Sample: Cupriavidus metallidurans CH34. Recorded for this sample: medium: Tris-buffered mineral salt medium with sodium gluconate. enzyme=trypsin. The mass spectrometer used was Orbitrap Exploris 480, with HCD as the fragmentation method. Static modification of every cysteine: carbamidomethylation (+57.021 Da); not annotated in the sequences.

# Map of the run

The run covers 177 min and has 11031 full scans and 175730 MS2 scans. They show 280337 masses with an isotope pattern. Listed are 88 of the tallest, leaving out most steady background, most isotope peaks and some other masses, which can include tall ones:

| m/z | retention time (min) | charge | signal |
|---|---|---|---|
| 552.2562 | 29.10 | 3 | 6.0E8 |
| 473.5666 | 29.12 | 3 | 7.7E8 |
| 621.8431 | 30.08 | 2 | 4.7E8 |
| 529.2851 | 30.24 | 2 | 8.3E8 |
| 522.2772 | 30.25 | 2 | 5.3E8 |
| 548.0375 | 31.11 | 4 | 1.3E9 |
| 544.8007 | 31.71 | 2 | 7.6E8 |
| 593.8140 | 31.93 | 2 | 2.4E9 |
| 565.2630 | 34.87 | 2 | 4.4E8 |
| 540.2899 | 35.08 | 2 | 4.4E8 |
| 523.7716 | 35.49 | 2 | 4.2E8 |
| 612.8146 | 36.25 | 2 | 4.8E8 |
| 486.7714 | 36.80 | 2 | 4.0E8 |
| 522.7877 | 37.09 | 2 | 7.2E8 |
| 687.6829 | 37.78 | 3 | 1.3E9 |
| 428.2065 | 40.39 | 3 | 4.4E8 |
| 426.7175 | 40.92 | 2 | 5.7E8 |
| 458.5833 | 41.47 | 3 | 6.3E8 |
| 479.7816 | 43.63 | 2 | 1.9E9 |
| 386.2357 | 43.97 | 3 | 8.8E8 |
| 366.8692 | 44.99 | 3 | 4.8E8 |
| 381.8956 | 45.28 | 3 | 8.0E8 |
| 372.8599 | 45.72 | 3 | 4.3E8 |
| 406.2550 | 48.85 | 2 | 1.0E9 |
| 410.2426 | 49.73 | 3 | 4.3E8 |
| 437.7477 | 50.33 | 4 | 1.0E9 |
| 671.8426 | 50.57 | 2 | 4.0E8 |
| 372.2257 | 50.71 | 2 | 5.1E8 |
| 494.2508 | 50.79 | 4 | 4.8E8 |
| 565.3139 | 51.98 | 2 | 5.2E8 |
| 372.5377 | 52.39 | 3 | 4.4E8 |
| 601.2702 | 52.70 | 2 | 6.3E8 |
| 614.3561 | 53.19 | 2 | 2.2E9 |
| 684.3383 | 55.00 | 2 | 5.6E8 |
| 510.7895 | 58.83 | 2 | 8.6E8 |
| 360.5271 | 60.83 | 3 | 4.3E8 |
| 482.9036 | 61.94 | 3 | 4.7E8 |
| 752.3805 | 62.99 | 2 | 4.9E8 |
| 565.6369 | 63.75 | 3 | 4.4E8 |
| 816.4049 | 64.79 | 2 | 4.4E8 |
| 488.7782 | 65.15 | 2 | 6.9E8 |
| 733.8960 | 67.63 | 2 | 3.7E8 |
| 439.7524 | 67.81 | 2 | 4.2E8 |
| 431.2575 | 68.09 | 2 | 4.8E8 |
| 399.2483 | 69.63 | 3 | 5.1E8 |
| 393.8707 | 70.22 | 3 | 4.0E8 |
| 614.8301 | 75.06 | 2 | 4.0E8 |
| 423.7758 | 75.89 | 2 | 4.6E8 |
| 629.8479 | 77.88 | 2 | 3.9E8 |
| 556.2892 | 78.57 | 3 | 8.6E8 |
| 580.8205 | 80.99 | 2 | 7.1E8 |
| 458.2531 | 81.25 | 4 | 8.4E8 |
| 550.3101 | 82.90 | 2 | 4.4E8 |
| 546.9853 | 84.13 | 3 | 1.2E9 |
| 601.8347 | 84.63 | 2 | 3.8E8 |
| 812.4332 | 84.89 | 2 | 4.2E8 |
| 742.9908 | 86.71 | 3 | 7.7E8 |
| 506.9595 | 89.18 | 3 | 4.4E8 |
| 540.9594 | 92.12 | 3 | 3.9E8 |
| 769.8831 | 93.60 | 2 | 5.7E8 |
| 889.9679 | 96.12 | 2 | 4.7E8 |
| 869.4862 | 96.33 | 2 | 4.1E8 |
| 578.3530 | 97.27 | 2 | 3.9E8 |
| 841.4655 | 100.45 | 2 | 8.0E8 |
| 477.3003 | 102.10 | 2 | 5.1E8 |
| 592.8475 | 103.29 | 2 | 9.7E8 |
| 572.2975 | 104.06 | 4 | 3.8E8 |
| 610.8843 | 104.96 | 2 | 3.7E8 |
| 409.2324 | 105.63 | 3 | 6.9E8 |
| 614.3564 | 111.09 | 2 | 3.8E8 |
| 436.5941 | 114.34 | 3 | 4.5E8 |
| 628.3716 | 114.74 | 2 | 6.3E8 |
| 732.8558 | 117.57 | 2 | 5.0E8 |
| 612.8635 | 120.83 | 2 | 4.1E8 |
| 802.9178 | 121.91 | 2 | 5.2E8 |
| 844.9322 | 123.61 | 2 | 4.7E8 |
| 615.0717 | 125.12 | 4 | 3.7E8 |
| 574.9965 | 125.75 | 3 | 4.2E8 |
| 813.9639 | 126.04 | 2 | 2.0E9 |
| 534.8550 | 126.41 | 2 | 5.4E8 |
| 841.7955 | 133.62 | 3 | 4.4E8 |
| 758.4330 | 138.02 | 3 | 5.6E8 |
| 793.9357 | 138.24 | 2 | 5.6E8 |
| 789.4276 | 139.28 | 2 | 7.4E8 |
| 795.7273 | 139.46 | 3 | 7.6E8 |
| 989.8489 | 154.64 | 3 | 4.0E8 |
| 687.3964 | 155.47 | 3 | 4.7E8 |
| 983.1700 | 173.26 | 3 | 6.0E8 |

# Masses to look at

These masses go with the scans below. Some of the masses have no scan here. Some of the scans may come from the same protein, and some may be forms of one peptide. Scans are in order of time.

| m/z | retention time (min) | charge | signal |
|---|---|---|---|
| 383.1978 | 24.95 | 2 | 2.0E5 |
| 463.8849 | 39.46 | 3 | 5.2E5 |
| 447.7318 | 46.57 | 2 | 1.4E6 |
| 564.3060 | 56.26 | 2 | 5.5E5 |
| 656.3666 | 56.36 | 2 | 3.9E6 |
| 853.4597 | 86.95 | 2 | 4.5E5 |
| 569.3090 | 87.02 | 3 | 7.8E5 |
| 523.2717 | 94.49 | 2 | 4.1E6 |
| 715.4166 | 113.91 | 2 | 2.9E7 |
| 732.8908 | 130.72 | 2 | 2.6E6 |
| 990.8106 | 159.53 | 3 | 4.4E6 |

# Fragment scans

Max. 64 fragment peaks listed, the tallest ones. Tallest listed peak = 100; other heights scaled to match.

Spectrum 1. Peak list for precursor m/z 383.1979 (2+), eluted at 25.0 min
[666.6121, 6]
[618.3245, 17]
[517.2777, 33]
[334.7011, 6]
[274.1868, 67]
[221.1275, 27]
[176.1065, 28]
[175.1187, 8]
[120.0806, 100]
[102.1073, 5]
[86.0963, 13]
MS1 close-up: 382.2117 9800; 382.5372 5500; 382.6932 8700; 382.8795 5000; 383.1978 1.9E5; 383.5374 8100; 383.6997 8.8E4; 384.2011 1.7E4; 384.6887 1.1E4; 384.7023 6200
Proposed peptide: FTGADVR
Probability correct: 90%
Protein: Phospholipid-binding protein (ybhB, Q1LRC1)
Interpreted peaks:
[666.6121, 6] none
[618.3245, 17] y6
[517.2777, 33] y5
[334.7011, 6] none
[274.1868, 67] y2
[221.1275, 27] a2
[176.1065, 28] none
[175.1187, 8] y1
[120.0806, 100] imm. F
[102.1073, 5] none
[86.0963, 13] none

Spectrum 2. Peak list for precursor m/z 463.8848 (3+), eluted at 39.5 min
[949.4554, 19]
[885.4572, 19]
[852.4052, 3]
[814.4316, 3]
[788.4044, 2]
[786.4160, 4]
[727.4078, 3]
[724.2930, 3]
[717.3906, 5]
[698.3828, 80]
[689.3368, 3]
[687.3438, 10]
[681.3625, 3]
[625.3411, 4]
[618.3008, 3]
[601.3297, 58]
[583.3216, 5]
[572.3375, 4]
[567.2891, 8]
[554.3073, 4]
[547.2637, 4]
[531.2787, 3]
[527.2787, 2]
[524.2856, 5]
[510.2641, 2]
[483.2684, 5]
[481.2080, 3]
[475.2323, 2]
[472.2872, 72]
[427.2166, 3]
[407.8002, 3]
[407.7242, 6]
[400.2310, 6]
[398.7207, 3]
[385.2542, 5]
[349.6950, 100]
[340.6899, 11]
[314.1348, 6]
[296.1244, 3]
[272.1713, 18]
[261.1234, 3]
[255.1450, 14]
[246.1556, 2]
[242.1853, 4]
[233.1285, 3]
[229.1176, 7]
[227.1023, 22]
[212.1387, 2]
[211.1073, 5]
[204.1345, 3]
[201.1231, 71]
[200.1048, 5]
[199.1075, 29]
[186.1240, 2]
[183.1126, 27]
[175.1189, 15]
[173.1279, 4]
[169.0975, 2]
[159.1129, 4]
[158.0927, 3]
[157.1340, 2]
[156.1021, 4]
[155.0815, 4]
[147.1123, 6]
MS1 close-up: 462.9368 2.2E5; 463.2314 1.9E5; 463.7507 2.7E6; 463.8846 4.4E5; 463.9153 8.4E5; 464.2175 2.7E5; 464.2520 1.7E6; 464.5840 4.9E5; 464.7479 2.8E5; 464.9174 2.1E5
Proposed peptide: HN[+0.9840]DLENVGYTAR
Probability correct: 35%
Protein: Alanine--tRNA ligase (alaS, Q1LQ59), if the peptide is right
Interpreted peaks:
[949.4554, 19] none
[885.4572, 19] none
[852.4052, 3] none
[814.4316, 3] none
[788.4044, 2] none
[786.4160, 4] none
[727.4078, 3] none
[724.2930, 3] b6
[717.3906, 5] none
[698.3828, 80] none
[689.3368, 3] none
[687.3438, 10] none
[681.3625, 3] none
[625.3411, 4] none
[618.3008, 3] none
[601.3297, 58] none
[583.3216, 5] none
[572.3375, 4] none
[567.2891, 8] y5
[554.3073, 4] none
[547.2637, 4] none
[531.2787, 3] none
[527.2787, 2] none
[524.2856, 5] none
[510.2641, 2] y4
[483.2684, 5] none
[481.2080, 3] b4
[475.2323, 2] none
[472.2872, 72] none
[427.2166, 3] none
[407.8002, 3] none
[407.7242, 6] none
[400.2310, 6] none
[398.7207, 3] none
[385.2542, 5] none
[349.6950, 100] none
[340.6899, 11] none
[314.1348, 6] none
[296.1244, 3] none
[272.1713, 18] none
[261.1234, 3] none
[255.1450, 14] none
[246.1556, 2] y2
[242.1853, 4] none
[233.1285, 3] none
[229.1176, 7] none
[227.1023, 22] none
[212.1387, 2] none
[211.1073, 5] none
[204.1345, 3] none
[201.1231, 71] none
[200.1048, 5] none
[199.1075, 29] none
[186.1240, 2] none
[183.1126, 27] none
[175.1189, 15] y1
[173.1279, 4] none
[169.0975, 2] none
[159.1129, 4] none
[158.0927, 3] y1-NH3
[157.1340, 2] none
[156.1021, 4] none
[155.0815, 4] none
[147.1123, 6] none

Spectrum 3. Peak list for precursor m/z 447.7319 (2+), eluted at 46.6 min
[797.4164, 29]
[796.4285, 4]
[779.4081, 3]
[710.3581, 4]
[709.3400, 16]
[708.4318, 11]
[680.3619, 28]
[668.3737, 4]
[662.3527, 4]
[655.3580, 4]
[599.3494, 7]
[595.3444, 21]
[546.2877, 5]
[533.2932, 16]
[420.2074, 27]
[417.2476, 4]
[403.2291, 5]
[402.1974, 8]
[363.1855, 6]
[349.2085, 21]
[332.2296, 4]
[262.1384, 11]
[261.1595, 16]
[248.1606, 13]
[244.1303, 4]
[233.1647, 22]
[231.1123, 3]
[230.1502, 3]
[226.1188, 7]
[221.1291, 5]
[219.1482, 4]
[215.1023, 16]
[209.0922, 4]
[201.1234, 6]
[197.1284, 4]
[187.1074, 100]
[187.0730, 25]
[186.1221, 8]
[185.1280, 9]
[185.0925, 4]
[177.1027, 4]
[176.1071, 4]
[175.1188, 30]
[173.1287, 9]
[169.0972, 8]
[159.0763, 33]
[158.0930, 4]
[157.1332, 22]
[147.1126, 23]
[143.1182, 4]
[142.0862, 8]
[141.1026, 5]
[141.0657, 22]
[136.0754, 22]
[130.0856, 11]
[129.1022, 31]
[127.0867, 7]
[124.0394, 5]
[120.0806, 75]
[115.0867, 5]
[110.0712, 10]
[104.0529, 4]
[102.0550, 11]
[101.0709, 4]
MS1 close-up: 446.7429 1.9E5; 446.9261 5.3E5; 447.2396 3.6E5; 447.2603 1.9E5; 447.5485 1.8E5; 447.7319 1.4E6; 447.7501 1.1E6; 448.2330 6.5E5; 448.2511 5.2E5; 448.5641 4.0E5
Proposed peptide: DVFLGTDK
Probability correct: 99%
Protein: Alanine--tRNA ligase (alaS, Q1LQ59)
Interpreted peaks:
[797.4164, 29] none
[796.4285, 4] none
[779.4081, 3] none
[710.3581, 4] none
[709.3400, 16] none
[708.4318, 11] none
[680.3619, 28] y6
[668.3737, 4] none
[662.3527, 4] y6-H2O
[655.3580, 4] none
[599.3494, 7] none
[595.3444, 21] none
[546.2877, 5] none
[533.2932, 16] y5
[420.2074, 27] y4
[417.2476, 4] internal VFLG
[403.2291, 5] none
[402.1974, 8] y4-H2O
[363.1855, 6] y3
[349.2085, 21] none
[332.2296, 4] none
[262.1384, 11] y2
[261.1595, 16] none
[248.1606, 13] none
[244.1303, 4] y2-H2O
[233.1647, 22] none
[231.1123, 3] none
[230.1502, 3] none
[226.1188, 7] none
[221.1291, 5] none
[219.1482, 4] none
[215.1023, 16] b2
[209.0922, 4] none
[201.1234, 6] none
[197.1284, 4] none
[187.1074, 100] a2
[187.0730, 25] none
[186.1221, 8] none
[185.1280, 9] none
[185.0925, 4] none
[177.1027, 4] none
[176.1071, 4] none
[175.1188, 30] none
[173.1287, 9] none
[169.0972, 8] none
[159.0763, 33] none
[158.0930, 4] none
[157.1332, 22] none
[147.1126, 23] y1
[143.1182, 4] none
[142.0862, 8] none
[141.1026, 5] none
[141.0657, 22] none
[136.0754, 22] none
[130.0856, 11] y1-NH3
[129.1022, 31] y1-H2O
[127.0867, 7] none
[124.0394, 5] none
[120.0806, 75] imm. F
[115.0867, 5] none
[110.0712, 10] none
[104.0529, 4] none
[102.0550, 11] none
[101.0709, 4] none
Further peaks fit a co-eluting peptide: GELFVTTK [z=2] - 187.07 b2, 248.16 y2, 349.21 y3, 546.29 b5, 595.34 y5, 708.43 y6

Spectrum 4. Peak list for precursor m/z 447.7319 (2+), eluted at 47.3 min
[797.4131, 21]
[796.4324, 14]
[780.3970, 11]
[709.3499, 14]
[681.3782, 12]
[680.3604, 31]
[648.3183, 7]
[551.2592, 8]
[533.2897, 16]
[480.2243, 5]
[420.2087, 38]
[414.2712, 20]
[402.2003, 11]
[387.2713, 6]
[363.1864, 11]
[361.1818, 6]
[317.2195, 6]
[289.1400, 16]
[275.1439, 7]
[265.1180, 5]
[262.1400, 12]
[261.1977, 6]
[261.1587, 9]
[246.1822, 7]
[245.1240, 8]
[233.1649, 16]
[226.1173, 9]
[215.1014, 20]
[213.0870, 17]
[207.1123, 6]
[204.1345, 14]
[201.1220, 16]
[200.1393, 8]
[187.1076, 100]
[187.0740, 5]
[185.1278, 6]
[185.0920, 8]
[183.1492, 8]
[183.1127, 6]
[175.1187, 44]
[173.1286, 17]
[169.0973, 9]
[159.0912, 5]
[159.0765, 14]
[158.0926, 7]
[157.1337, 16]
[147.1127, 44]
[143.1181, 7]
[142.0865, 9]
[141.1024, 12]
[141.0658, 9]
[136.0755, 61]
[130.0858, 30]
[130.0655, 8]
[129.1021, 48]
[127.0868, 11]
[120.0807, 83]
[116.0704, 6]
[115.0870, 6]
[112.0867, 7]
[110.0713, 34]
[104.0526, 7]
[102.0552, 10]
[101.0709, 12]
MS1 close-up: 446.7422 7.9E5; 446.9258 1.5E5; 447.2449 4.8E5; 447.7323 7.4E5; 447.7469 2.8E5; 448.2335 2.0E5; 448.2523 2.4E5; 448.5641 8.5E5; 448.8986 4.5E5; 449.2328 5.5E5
Same precursor as scan 3. Recurring here: that scan's b2, y1, y2, y3, y4, y5 and y6.
Proposed peptide: DVFLGTDK
Probability correct: 99%
Protein: Alanine--tRNA ligase (alaS, Q1LQ59)
Interpreted peaks:
[797.4131, 21] none
[796.4324, 14] none
[780.3970, 11] none
[709.3499, 14] none
[681.3782, 12] none
[680.3604, 31] y6
[648.3183, 7] none
[551.2592, 8] none
[533.2897, 16] y5
[480.2243, 5] none
[420.2087, 38] y4
[414.2712, 20] none
[402.2003, 11] y4-H2O
[387.2713, 6] none
[363.1864, 11] y3
[361.1818, 6] none
[317.2195, 6] none
[289.1400, 16] none
[275.1439, 7] none
[265.1180, 5] none
[262.1400, 12] y2
[261.1977, 6] none
[261.1587, 9] none
[246.1822, 7] none
[245.1240, 8] none
[233.1649, 16] none
[226.1173, 9] none
[215.1014, 20] b2
[213.0870, 17] none
[207.1123, 6] none
[204.1345, 14] none
[201.1220, 16] none
[200.1393, 8] none
[187.1076, 100] a2
[187.0740, 5] none
[185.1278, 6] none
[185.0920, 8] none
[183.1492, 8] none
[183.1127, 6] none
[175.1187, 44] none
[173.1286, 17] none
[169.0973, 9] none
[159.0912, 5] none
[159.0765, 14] none
[158.0926, 7] none
[157.1337, 16] none
[147.1127, 44] y1
[143.1181, 7] none
[142.0865, 9] none
[141.1024, 12] none
[141.0658, 9] none
[136.0755, 61] none
[130.0858, 30] y1-NH3
[130.0655, 8] none
[129.1021, 48] y1-H2O
[127.0868, 11] none
[120.0807, 83] imm. F
[116.0704, 6] none
[115.0870, 6] none
[112.0867, 7] none
[110.0713, 34] none
[104.0526, 7] none
[102.0552, 10] none
[101.0709, 12] none

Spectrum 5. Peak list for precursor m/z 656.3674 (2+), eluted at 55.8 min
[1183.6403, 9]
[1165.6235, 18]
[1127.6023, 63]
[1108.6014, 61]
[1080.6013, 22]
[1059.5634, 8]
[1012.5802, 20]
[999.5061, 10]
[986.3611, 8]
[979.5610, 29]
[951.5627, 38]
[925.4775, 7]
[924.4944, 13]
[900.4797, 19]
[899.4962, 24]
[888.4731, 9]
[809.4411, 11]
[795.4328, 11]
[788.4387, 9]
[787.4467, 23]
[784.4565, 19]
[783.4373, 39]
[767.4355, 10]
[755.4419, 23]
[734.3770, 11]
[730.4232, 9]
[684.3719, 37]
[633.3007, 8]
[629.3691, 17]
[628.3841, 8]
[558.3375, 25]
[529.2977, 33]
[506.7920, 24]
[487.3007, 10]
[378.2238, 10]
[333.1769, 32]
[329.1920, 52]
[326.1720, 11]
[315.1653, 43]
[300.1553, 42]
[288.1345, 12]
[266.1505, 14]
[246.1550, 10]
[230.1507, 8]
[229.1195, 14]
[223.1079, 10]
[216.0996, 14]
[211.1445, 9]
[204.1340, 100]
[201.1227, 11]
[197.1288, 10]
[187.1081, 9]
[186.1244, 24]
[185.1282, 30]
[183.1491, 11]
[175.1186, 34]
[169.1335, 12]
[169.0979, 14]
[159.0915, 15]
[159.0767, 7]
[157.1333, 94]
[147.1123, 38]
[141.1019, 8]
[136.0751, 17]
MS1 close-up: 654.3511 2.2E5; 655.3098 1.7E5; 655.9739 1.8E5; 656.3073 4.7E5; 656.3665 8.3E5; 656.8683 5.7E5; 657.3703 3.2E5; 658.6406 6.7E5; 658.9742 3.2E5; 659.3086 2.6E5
Proposed peptide: ALDIDRVPVEGK
Probability correct: 99%
Protein: Phospholipid-binding protein (ybhB, Q1LRC1)
Interpreted peaks:
[1183.6403, 9] none
[1165.6235, 18] b11
[1127.6023, 63] y10
[1108.6014, 61] b10
[1080.6013, 22] a10
[1059.5634, 8] none
[1012.5802, 20] y9
[999.5061, 10] none
[986.3611, 8] none
[979.5610, 29] b9
[951.5627, 38] a9
[925.4775, 7] none
[924.4944, 13] none
[900.4797, 19] none
[899.4962, 24] y8
[888.4731, 9] none
[809.4411, 11] none
[795.4328, 11] none
[788.4387, 9] none
[787.4467, 23] none
[784.4565, 19] none
[783.4373, 39] b7
[767.4355, 10] y7-NH3
[755.4419, 23] a7
[734.3770, 11] none
[730.4232, 9] none
[684.3719, 37] b6
[633.3007, 8] none
[629.3691, 17] none
[628.3841, 8] none
[558.3375, 25] none
[529.2977, 33] y5
[506.7920, 24] y9^2+
[487.3007, 10] none
[378.2238, 10] none
[333.1769, 32] y3
[329.1920, 52] none
[326.1720, 11] internal PVE
[315.1653, 43] y3-H2O
[300.1553, 42] b3
[288.1345, 12] none
[266.1505, 14] none
[246.1550, 10] none
[230.1507, 8] none
[229.1195, 14] internal LD
[223.1079, 10] none
[216.0996, 14] none
[211.1445, 9] none
[204.1340, 100] y2
[201.1227, 11] internal LD-CO
[197.1288, 10] internal VP
[187.1081, 9] y2-NH3
[186.1244, 24] y2-H2O
[185.1282, 30] b2
[183.1491, 11] none
[175.1186, 34] none
[169.1335, 12] internal VP-CO
[169.0979, 14] none
[159.0915, 15] none
[159.0767, 7] none
[157.1333, 94] a2
[147.1123, 38] y1
[141.1019, 8] none
[136.0751, 17] none

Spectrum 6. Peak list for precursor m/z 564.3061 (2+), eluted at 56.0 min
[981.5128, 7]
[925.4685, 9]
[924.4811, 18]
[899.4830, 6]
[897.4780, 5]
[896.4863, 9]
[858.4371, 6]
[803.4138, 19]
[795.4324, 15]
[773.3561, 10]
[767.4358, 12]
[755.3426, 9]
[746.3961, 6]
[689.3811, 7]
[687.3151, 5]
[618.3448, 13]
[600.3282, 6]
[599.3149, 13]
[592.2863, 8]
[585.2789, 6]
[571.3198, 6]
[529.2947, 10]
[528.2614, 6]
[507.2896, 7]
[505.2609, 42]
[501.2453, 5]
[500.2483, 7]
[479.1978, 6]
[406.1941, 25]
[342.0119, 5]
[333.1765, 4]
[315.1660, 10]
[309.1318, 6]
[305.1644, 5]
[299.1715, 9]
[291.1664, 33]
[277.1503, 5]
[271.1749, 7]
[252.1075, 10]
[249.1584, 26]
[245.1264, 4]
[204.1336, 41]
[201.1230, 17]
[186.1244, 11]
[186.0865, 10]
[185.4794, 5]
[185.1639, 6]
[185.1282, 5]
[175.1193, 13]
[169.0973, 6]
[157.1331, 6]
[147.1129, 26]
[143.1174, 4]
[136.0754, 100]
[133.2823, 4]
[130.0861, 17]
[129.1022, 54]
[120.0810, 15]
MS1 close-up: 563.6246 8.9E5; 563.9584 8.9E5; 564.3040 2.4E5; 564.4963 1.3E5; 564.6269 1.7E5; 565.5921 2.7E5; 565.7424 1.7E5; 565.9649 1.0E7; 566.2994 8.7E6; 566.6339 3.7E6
Relative to scan 5, the neutral mass is about 184.12 Da lighter. The peaks in common include that scan's y1, y2, y3, y5 and y8. Moved by the same mass: scan 5's b6 to 500.25 (b4 here), b7 to 599.31 (b5 here), b9 to 795.43 (b7 here), b10 to 924.48 (b8 here), b11 to 981.51 (b9 here).
Proposed peptide: DIDRVPVEGK
Probability correct: 99%
Protein: Phospholipid-binding protein (ybhB, Q1LRC1)
Interpreted peaks:
[981.5128, 7] b9
[925.4685, 9] none
[924.4811, 18] b8
[899.4830, 6] y8
[897.4780, 5] none
[896.4863, 9] a8
[858.4371, 6] none
[803.4138, 19] none
[795.4324, 15] b7
[773.3561, 10] none
[767.4358, 12] y7-NH3
[755.3426, 9] none
[746.3961, 6] none
[689.3811, 7] none
[687.3151, 5] none
[618.3448, 13] none
[600.3282, 6] none
[599.3149, 13] b5
[592.2863, 8] none
[585.2789, 6] none
[571.3198, 6] a5
[529.2947, 10] y5
[528.2614, 6] none
[507.2896, 7] none
[505.2609, 42] none
[501.2453, 5] none
[500.2483, 7] b4
[479.1978, 6] none
[406.1941, 25] none
[342.0119, 5] none
[333.1765, 4] y3
[315.1660, 10] y3-H2O
[309.1318, 6] none
[305.1644, 5] none
[299.1715, 9] none
[291.1664, 33] none
[277.1503, 5] none
[271.1749, 7] none
[252.1075, 10] none
[249.1584, 26] none
[245.1264, 4] none
[204.1336, 41] y2
[201.1230, 17] a2
[186.1244, 11] y2-H2O
[186.0865, 10] none
[185.4794, 5] none
[185.1639, 6] none
[185.1282, 5] none
[175.1193, 13] none
[169.0973, 6] none
[157.1331, 6] none
[147.1129, 26] y1
[143.1174, 4] none
[136.0754, 100] none
[133.2823, 4] none
[130.0861, 17] y1-NH3
[129.1022, 54] y1-H2O
[120.0810, 15] none

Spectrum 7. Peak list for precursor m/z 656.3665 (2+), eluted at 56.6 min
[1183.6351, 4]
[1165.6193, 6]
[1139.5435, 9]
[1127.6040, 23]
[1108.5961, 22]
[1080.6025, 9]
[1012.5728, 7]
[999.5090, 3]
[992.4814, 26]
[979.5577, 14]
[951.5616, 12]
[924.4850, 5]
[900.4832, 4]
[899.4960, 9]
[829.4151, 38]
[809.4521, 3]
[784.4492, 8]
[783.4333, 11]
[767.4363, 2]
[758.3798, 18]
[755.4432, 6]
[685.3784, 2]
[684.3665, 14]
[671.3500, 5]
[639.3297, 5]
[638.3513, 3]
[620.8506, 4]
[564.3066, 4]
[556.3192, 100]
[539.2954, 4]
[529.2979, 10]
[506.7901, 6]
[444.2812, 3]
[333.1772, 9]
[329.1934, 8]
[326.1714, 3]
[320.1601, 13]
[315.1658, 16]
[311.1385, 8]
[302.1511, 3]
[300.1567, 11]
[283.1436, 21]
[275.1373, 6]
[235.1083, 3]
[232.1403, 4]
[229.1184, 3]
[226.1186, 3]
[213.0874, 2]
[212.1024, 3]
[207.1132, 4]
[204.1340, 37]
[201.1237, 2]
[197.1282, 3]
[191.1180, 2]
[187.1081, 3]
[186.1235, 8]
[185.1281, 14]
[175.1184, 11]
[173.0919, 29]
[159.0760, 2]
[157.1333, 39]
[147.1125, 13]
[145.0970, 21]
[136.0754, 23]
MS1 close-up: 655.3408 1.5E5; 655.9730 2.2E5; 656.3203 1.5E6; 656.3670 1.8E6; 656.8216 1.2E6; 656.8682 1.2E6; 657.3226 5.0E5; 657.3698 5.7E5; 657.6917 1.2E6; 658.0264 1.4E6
The same precursor as scan 5. Shared peaks include that scan's y1, y2, y3, y5, y8, y9, y9^2+ and y10.
Proposed peptide: ALDIDRVPVEGK
Probability correct: 99%
Protein: Phospholipid-binding protein (ybhB, Q1LRC1)
Interpreted peaks:
[1183.6351, 4] none
[1165.6193, 6] b11
[1139.5435, 9] none
[1127.6040, 23] y10
[1108.5961, 22] b10
[1080.6025, 9] a10
[1012.5728, 7] y9
[999.5090, 3] none
[992.4814, 26] none
[979.5577, 14] b9
[951.5616, 12] a9
[924.4850, 5] none
[900.4832, 4] none
[899.4960, 9] y8
[829.4151, 38] none
[809.4521, 3] none
[784.4492, 8] none
[783.4333, 11] b7
[767.4363, 2] y7-NH3
[758.3798, 18] none
[755.4432, 6] a7
[685.3784, 2] none
[684.3665, 14] b6
[671.3500, 5] none
[639.3297, 5] none
[638.3513, 3] none
[620.8506, 4] y11^2+
[564.3066, 4] y10^2+
[556.3192, 100] none
[539.2954, 4] none
[529.2979, 10] y5
[506.7901, 6] y9^2+
[444.2812, 3] none
[333.1772, 9] y3
[329.1934, 8] none
[326.1714, 3] internal PVE
[320.1601, 13] none
[315.1658, 16] y3-H2O
[311.1385, 8] none
[302.1511, 3] none
[300.1567, 11] b3
[283.1436, 21] none
[275.1373, 6] none
[235.1083, 3] none
[232.1403, 4] none
[229.1184, 3] none
[226.1186, 3] none
[213.0874, 2] none
[212.1024, 3] none
[207.1132, 4] none
[204.1340, 37] y2
[201.1237, 2] none
[197.1282, 3] none
[191.1180, 2] none
[187.1081, 3] y2-NH3
[186.1235, 8] y2-H2O
[185.1281, 14] b2
[175.1184, 11] none
[173.0919, 29] none
[159.0760, 2] none
[157.1333, 39] a2
[147.1125, 13] y1
[145.0970, 21] none
[136.0754, 23] none

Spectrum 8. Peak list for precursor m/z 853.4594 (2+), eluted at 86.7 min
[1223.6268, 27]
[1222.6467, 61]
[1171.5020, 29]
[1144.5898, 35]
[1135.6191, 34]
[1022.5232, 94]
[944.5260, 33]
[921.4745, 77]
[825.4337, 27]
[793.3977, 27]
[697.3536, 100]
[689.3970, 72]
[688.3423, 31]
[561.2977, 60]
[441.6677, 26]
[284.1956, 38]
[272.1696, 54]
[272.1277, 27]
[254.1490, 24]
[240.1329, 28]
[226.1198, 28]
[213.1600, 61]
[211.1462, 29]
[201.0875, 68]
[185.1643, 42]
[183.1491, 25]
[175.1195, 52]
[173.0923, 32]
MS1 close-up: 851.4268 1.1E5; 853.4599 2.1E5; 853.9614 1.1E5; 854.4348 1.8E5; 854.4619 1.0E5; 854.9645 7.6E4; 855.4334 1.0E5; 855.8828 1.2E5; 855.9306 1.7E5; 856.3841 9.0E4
Proposed peptide: VLAEASLTGTYTLNPR
Probability correct: 99%
Protein: Phospholipid-binding protein (ybhB, Q1LRC1)
Interpreted peaks:
[1223.6268, 27] none
[1222.6467, 61] y11
[1171.5020, 29] none
[1144.5898, 35] none
[1135.6191, 34] y10
[1022.5232, 94] y9
[944.5260, 33] none
[921.4745, 77] y8
[825.4337, 27] none
[793.3977, 27] none
[697.3536, 100] none
[689.3970, 72] none
[688.3423, 31] none
[561.2977, 60] none
[441.6677, 26] none
[284.1956, 38] b3
[272.1696, 54] y2
[272.1277, 27] none
[254.1490, 24] none
[240.1329, 28] none
[226.1198, 28] none
[213.1600, 61] b2
[211.1462, 29] none
[201.0875, 68] internal AE
[185.1643, 42] a2
[183.1491, 25] none
[175.1195, 52] y1
[173.0923, 32] internal AE-CO

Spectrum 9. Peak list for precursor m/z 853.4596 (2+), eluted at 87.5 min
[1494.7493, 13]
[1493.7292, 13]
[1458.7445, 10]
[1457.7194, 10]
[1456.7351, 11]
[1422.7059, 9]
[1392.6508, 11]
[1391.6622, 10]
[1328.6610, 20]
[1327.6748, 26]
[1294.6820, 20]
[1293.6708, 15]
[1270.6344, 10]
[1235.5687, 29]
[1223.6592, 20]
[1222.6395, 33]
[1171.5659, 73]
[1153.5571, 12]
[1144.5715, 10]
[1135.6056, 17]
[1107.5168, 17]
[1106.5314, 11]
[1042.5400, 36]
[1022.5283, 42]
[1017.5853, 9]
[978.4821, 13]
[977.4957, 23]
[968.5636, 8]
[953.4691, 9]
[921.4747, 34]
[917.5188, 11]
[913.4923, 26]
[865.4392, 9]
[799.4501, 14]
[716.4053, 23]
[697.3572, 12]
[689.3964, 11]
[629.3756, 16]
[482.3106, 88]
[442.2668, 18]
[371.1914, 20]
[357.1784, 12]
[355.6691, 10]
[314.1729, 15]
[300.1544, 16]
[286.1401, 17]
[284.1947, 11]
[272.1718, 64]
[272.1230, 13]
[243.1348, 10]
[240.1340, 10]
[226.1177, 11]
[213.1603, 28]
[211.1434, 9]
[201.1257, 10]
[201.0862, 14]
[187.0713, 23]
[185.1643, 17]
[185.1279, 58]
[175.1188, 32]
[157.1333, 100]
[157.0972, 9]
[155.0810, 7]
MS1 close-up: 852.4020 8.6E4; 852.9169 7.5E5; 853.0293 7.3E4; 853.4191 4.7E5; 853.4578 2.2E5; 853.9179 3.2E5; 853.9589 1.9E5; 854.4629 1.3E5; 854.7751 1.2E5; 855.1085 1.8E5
The same precursor as scan 8. Recurring here: scan 8's b2, b3, y1, y2, y8, y9, y10 and y11.
Proposed peptide: VLAEASLTGTYTLNPR
Probability correct: 99%
Protein: Phospholipid-binding protein (ybhB, Q1LRC1)
Interpreted peaks:
[1494.7493, 13] none
[1493.7292, 13] none
[1458.7445, 10] none
[1457.7194, 10] none
[1456.7351, 11] none
[1422.7059, 9] y13
[1392.6508, 11] none
[1391.6622, 10] none
[1328.6610, 20] none
[1327.6748, 26] none
[1294.6820, 20] y12 isotope
[1293.6708, 15] y12
[1270.6344, 10] none
[1235.5687, 29] none
[1223.6592, 20] none
[1222.6395, 33] y11
[1171.5659, 73] none
[1153.5571, 12] none
[1144.5715, 10] none
[1135.6056, 17] y10
[1107.5168, 17] none
[1106.5314, 11] none
[1042.5400, 36] none
[1022.5283, 42] y9
[1017.5853, 9] none
[978.4821, 13] none
[977.4957, 23] none
[968.5636, 8] none
[953.4691, 9] none
[921.4747, 34] y8
[917.5188, 11] none
[913.4923, 26] none
[865.4392, 9] none
[799.4501, 14] none
[716.4053, 23] none
[697.3572, 12] none
[689.3964, 11] none
[629.3756, 16] none
[482.3106, 88] none
[442.2668, 18] none
[371.1914, 20] none
[357.1784, 12] none
[355.6691, 10] none
[314.1729, 15] none
[300.1544, 16] none
[286.1401, 17] none
[284.1947, 11] b3
[272.1718, 64] y2
[272.1230, 13] internal AEA
[243.1348, 10] none
[240.1340, 10] none
[226.1177, 11] none
[213.1603, 28] b2
[211.1434, 9] none
[201.1257, 10] none
[201.0862, 14] none
[187.0713, 23] none
[185.1643, 17] a2
[185.1279, 58] none
[175.1188, 32] y1
[157.1333, 100] none
[157.0972, 9] none
[155.0810, 7] none

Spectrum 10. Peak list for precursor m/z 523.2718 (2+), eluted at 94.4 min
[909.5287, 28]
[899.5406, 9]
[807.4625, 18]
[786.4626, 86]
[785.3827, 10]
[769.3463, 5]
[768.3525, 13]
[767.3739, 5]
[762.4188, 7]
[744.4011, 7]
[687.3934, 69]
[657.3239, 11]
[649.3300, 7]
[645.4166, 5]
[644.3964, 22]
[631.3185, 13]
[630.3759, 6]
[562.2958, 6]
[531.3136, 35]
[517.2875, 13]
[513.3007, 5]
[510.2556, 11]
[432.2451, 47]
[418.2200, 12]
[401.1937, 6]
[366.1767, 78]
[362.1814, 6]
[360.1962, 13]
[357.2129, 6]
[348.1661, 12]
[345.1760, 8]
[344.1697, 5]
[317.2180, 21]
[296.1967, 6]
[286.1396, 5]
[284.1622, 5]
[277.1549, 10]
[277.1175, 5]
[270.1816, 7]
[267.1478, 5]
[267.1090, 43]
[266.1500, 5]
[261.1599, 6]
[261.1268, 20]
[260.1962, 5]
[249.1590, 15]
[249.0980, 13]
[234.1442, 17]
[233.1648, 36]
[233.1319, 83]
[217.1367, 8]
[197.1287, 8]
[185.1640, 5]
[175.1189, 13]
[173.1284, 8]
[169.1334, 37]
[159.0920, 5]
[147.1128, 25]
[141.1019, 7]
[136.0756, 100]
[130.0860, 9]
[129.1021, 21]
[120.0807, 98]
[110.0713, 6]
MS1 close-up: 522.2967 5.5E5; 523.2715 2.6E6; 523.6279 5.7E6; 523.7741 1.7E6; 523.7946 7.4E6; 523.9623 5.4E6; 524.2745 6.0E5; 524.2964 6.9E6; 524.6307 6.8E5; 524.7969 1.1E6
Proposed peptide: FLQFFESK
Probability correct: 99%
Protein: Alanine--tRNA ligase (alaS, Q1LQ59)
Interpreted peaks:
[909.5287, 28] none
[899.5406, 9] none
[807.4625, 18] none
[786.4626, 86] none
[785.3827, 10] y6
[769.3463, 5] none
[768.3525, 13] y6-NH3
[767.3739, 5] y6-H2O
[762.4188, 7] none
[744.4011, 7] none
[687.3934, 69] none
[657.3239, 11] y5
[649.3300, 7] none
[645.4166, 5] none
[644.3964, 22] none
[631.3185, 13] none
[630.3759, 6] none
[562.2958, 6] none
[531.3136, 35] none
[517.2875, 13] none
[513.3007, 5] none
[510.2556, 11] y4
[432.2451, 47] none
[418.2200, 12] none
[401.1937, 6] none
[366.1767, 78] none
[362.1814, 6] none
[360.1962, 13] none
[357.2129, 6] none
[348.1661, 12] none
[345.1760, 8] y3-H2O
[344.1697, 5] none
[317.2180, 21] none
[296.1967, 6] none
[286.1396, 5] none
[284.1622, 5] none
[277.1549, 10] none
[277.1175, 5] none
[270.1816, 7] none
[267.1478, 5] none
[267.1090, 43] none
[266.1500, 5] none
[261.1599, 6] b2
[261.1268, 20] none
[260.1962, 5] none
[249.1590, 15] none
[249.0980, 13] none
[234.1442, 17] y2
[233.1648, 36] a2
[233.1319, 83] none
[217.1367, 8] none
[197.1287, 8] none
[185.1640, 5] none
[175.1189, 13] none
[173.1284, 8] none
[169.1334, 37] none
[159.0920, 5] none
[147.1128, 25] y1
[141.1019, 7] none
[136.0756, 100] none
[130.0860, 9] y1-NH3
[129.1021, 21] y1-H2O
[120.0807, 98] imm. F
[110.0713, 6] none
Further peaks fit a co-eluting peptide: M[+15.9949]IVGLVGWR [z=2] - 175.12 y1, 261.13 b2, 360.20 b3, 418.22 y3, 517.29 y4, 630.38 y5, 687.39 y6, 786.46 y7, 899.54 y8

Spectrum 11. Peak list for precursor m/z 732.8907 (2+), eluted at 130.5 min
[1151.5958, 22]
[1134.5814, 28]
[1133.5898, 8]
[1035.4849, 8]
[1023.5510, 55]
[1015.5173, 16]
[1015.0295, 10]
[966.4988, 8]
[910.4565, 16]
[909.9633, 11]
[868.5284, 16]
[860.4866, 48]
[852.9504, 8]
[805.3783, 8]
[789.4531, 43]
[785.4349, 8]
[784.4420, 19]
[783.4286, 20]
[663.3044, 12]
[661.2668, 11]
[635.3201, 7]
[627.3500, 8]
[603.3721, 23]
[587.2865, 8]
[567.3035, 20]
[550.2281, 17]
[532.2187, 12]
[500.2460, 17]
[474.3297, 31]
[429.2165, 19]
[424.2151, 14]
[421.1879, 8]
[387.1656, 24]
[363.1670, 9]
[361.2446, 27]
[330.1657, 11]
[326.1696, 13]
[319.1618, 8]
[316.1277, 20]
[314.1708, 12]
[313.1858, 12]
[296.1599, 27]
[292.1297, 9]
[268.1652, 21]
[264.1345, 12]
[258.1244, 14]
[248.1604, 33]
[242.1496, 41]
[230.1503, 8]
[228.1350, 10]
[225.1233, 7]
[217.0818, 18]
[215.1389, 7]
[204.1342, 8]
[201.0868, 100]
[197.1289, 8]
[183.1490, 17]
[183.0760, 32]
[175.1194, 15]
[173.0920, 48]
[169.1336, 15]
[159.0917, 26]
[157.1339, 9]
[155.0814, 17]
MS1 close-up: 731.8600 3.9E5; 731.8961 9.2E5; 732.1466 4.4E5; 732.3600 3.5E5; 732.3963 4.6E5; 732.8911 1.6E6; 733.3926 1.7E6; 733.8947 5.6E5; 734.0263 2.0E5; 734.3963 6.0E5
Proposed peptide: EAIQYAWELLTK
Probability correct: 99%
Protein: Alanine--tRNA ligase (alaS, Q1LQ59)
Interpreted peaks:
[1151.5958, 22] none
[1134.5814, 28] y9-NH3
[1133.5898, 8] y9-H2O
[1035.4849, 8] none
[1023.5510, 55] y8
[1015.5173, 16] none
[1015.0295, 10] none
[966.4988, 8] none
[910.4565, 16] none
[909.9633, 11] none
[868.5284, 16] none
[860.4866, 48] y7
[852.9504, 8] none
[805.3783, 8] none
[789.4531, 43] y6
[785.4349, 8] none
[784.4420, 19] none
[783.4286, 20] none
[663.3044, 12] none
[661.2668, 11] none
[635.3201, 7] none
[627.3500, 8] none
[603.3721, 23] y5
[587.2865, 8] b5-H2O
[567.3035, 20] y9-H2O^2+
[550.2281, 17] internal YAWE
[532.2187, 12] none
[500.2460, 17] none
[474.3297, 31] y4
[429.2165, 19] internal WEL
[424.2151, 14] b4-H2O
[421.1879, 8] internal YAW
[387.1656, 24] internal AWE
[363.1670, 9] internal QYA
[361.2446, 27] y3
[330.1657, 11] none
[326.1696, 13] none
[319.1618, 8] none
[316.1277, 20] internal WE
[314.1708, 12] b3
[313.1858, 12] internal AIQ
[296.1599, 27] b3-H2O
[292.1297, 9] internal QY
[268.1652, 21] none
[264.1345, 12] internal QY-CO
[258.1244, 14] internal AW
[248.1604, 33] y2
[242.1496, 41] internal IQ
[230.1503, 8] y2-H2O
[228.1350, 10] none
[225.1233, 7] none
[217.0818, 18] none
[215.1389, 7] internal LT
[204.1342, 8] none
[201.0868, 100] b2
[197.1289, 8] internal LT-H2O
[183.1490, 17] none
[183.0760, 32] b2-H2O
[175.1194, 15] none
[173.0920, 48] a2
[169.1336, 15] none
[159.0917, 26] imm. W
[157.1339, 9] none
[155.0814, 17] none

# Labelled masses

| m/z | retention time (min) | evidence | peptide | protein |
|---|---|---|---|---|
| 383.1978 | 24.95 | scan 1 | FTGADVR | ybhB |
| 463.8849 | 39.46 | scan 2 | HN[+0.9840]DLENVGYTAR (only a guess) | alaS, if the peptide is right |
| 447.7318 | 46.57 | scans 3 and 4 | DVFLGTDK | alaS |
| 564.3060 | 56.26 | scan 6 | DIDRVPVEGK | ybhB |
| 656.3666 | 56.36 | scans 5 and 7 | ALDIDRVPVEGK | ybhB |
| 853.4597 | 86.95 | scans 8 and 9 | VLAEASLTGTYTLNPR | ybhB |
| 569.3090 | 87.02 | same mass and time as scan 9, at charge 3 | VLAEASLTGTYTLNPR | ybhB |
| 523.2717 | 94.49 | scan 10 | FLQFFESK | alaS |
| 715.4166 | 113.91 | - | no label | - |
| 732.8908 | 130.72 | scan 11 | EAIQYAWELLTK | alaS |
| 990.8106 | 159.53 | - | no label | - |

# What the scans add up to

- Scans 1, 5, 6, 7, 8 and 9: 4 peptides of Phospholipid-binding protein (ybhB, Q1LRC1). These scans cover residues 172-190 and 197-212 of its 215 residues.
- Scans 3, 4, 10 and 11: 3 peptides of Alanine--tRNA ligase (alaS, Q1LQ59). These scans cover residues 10-17, 47-54 and 104-115 of its 874 residues. Scan 2 may belong here too.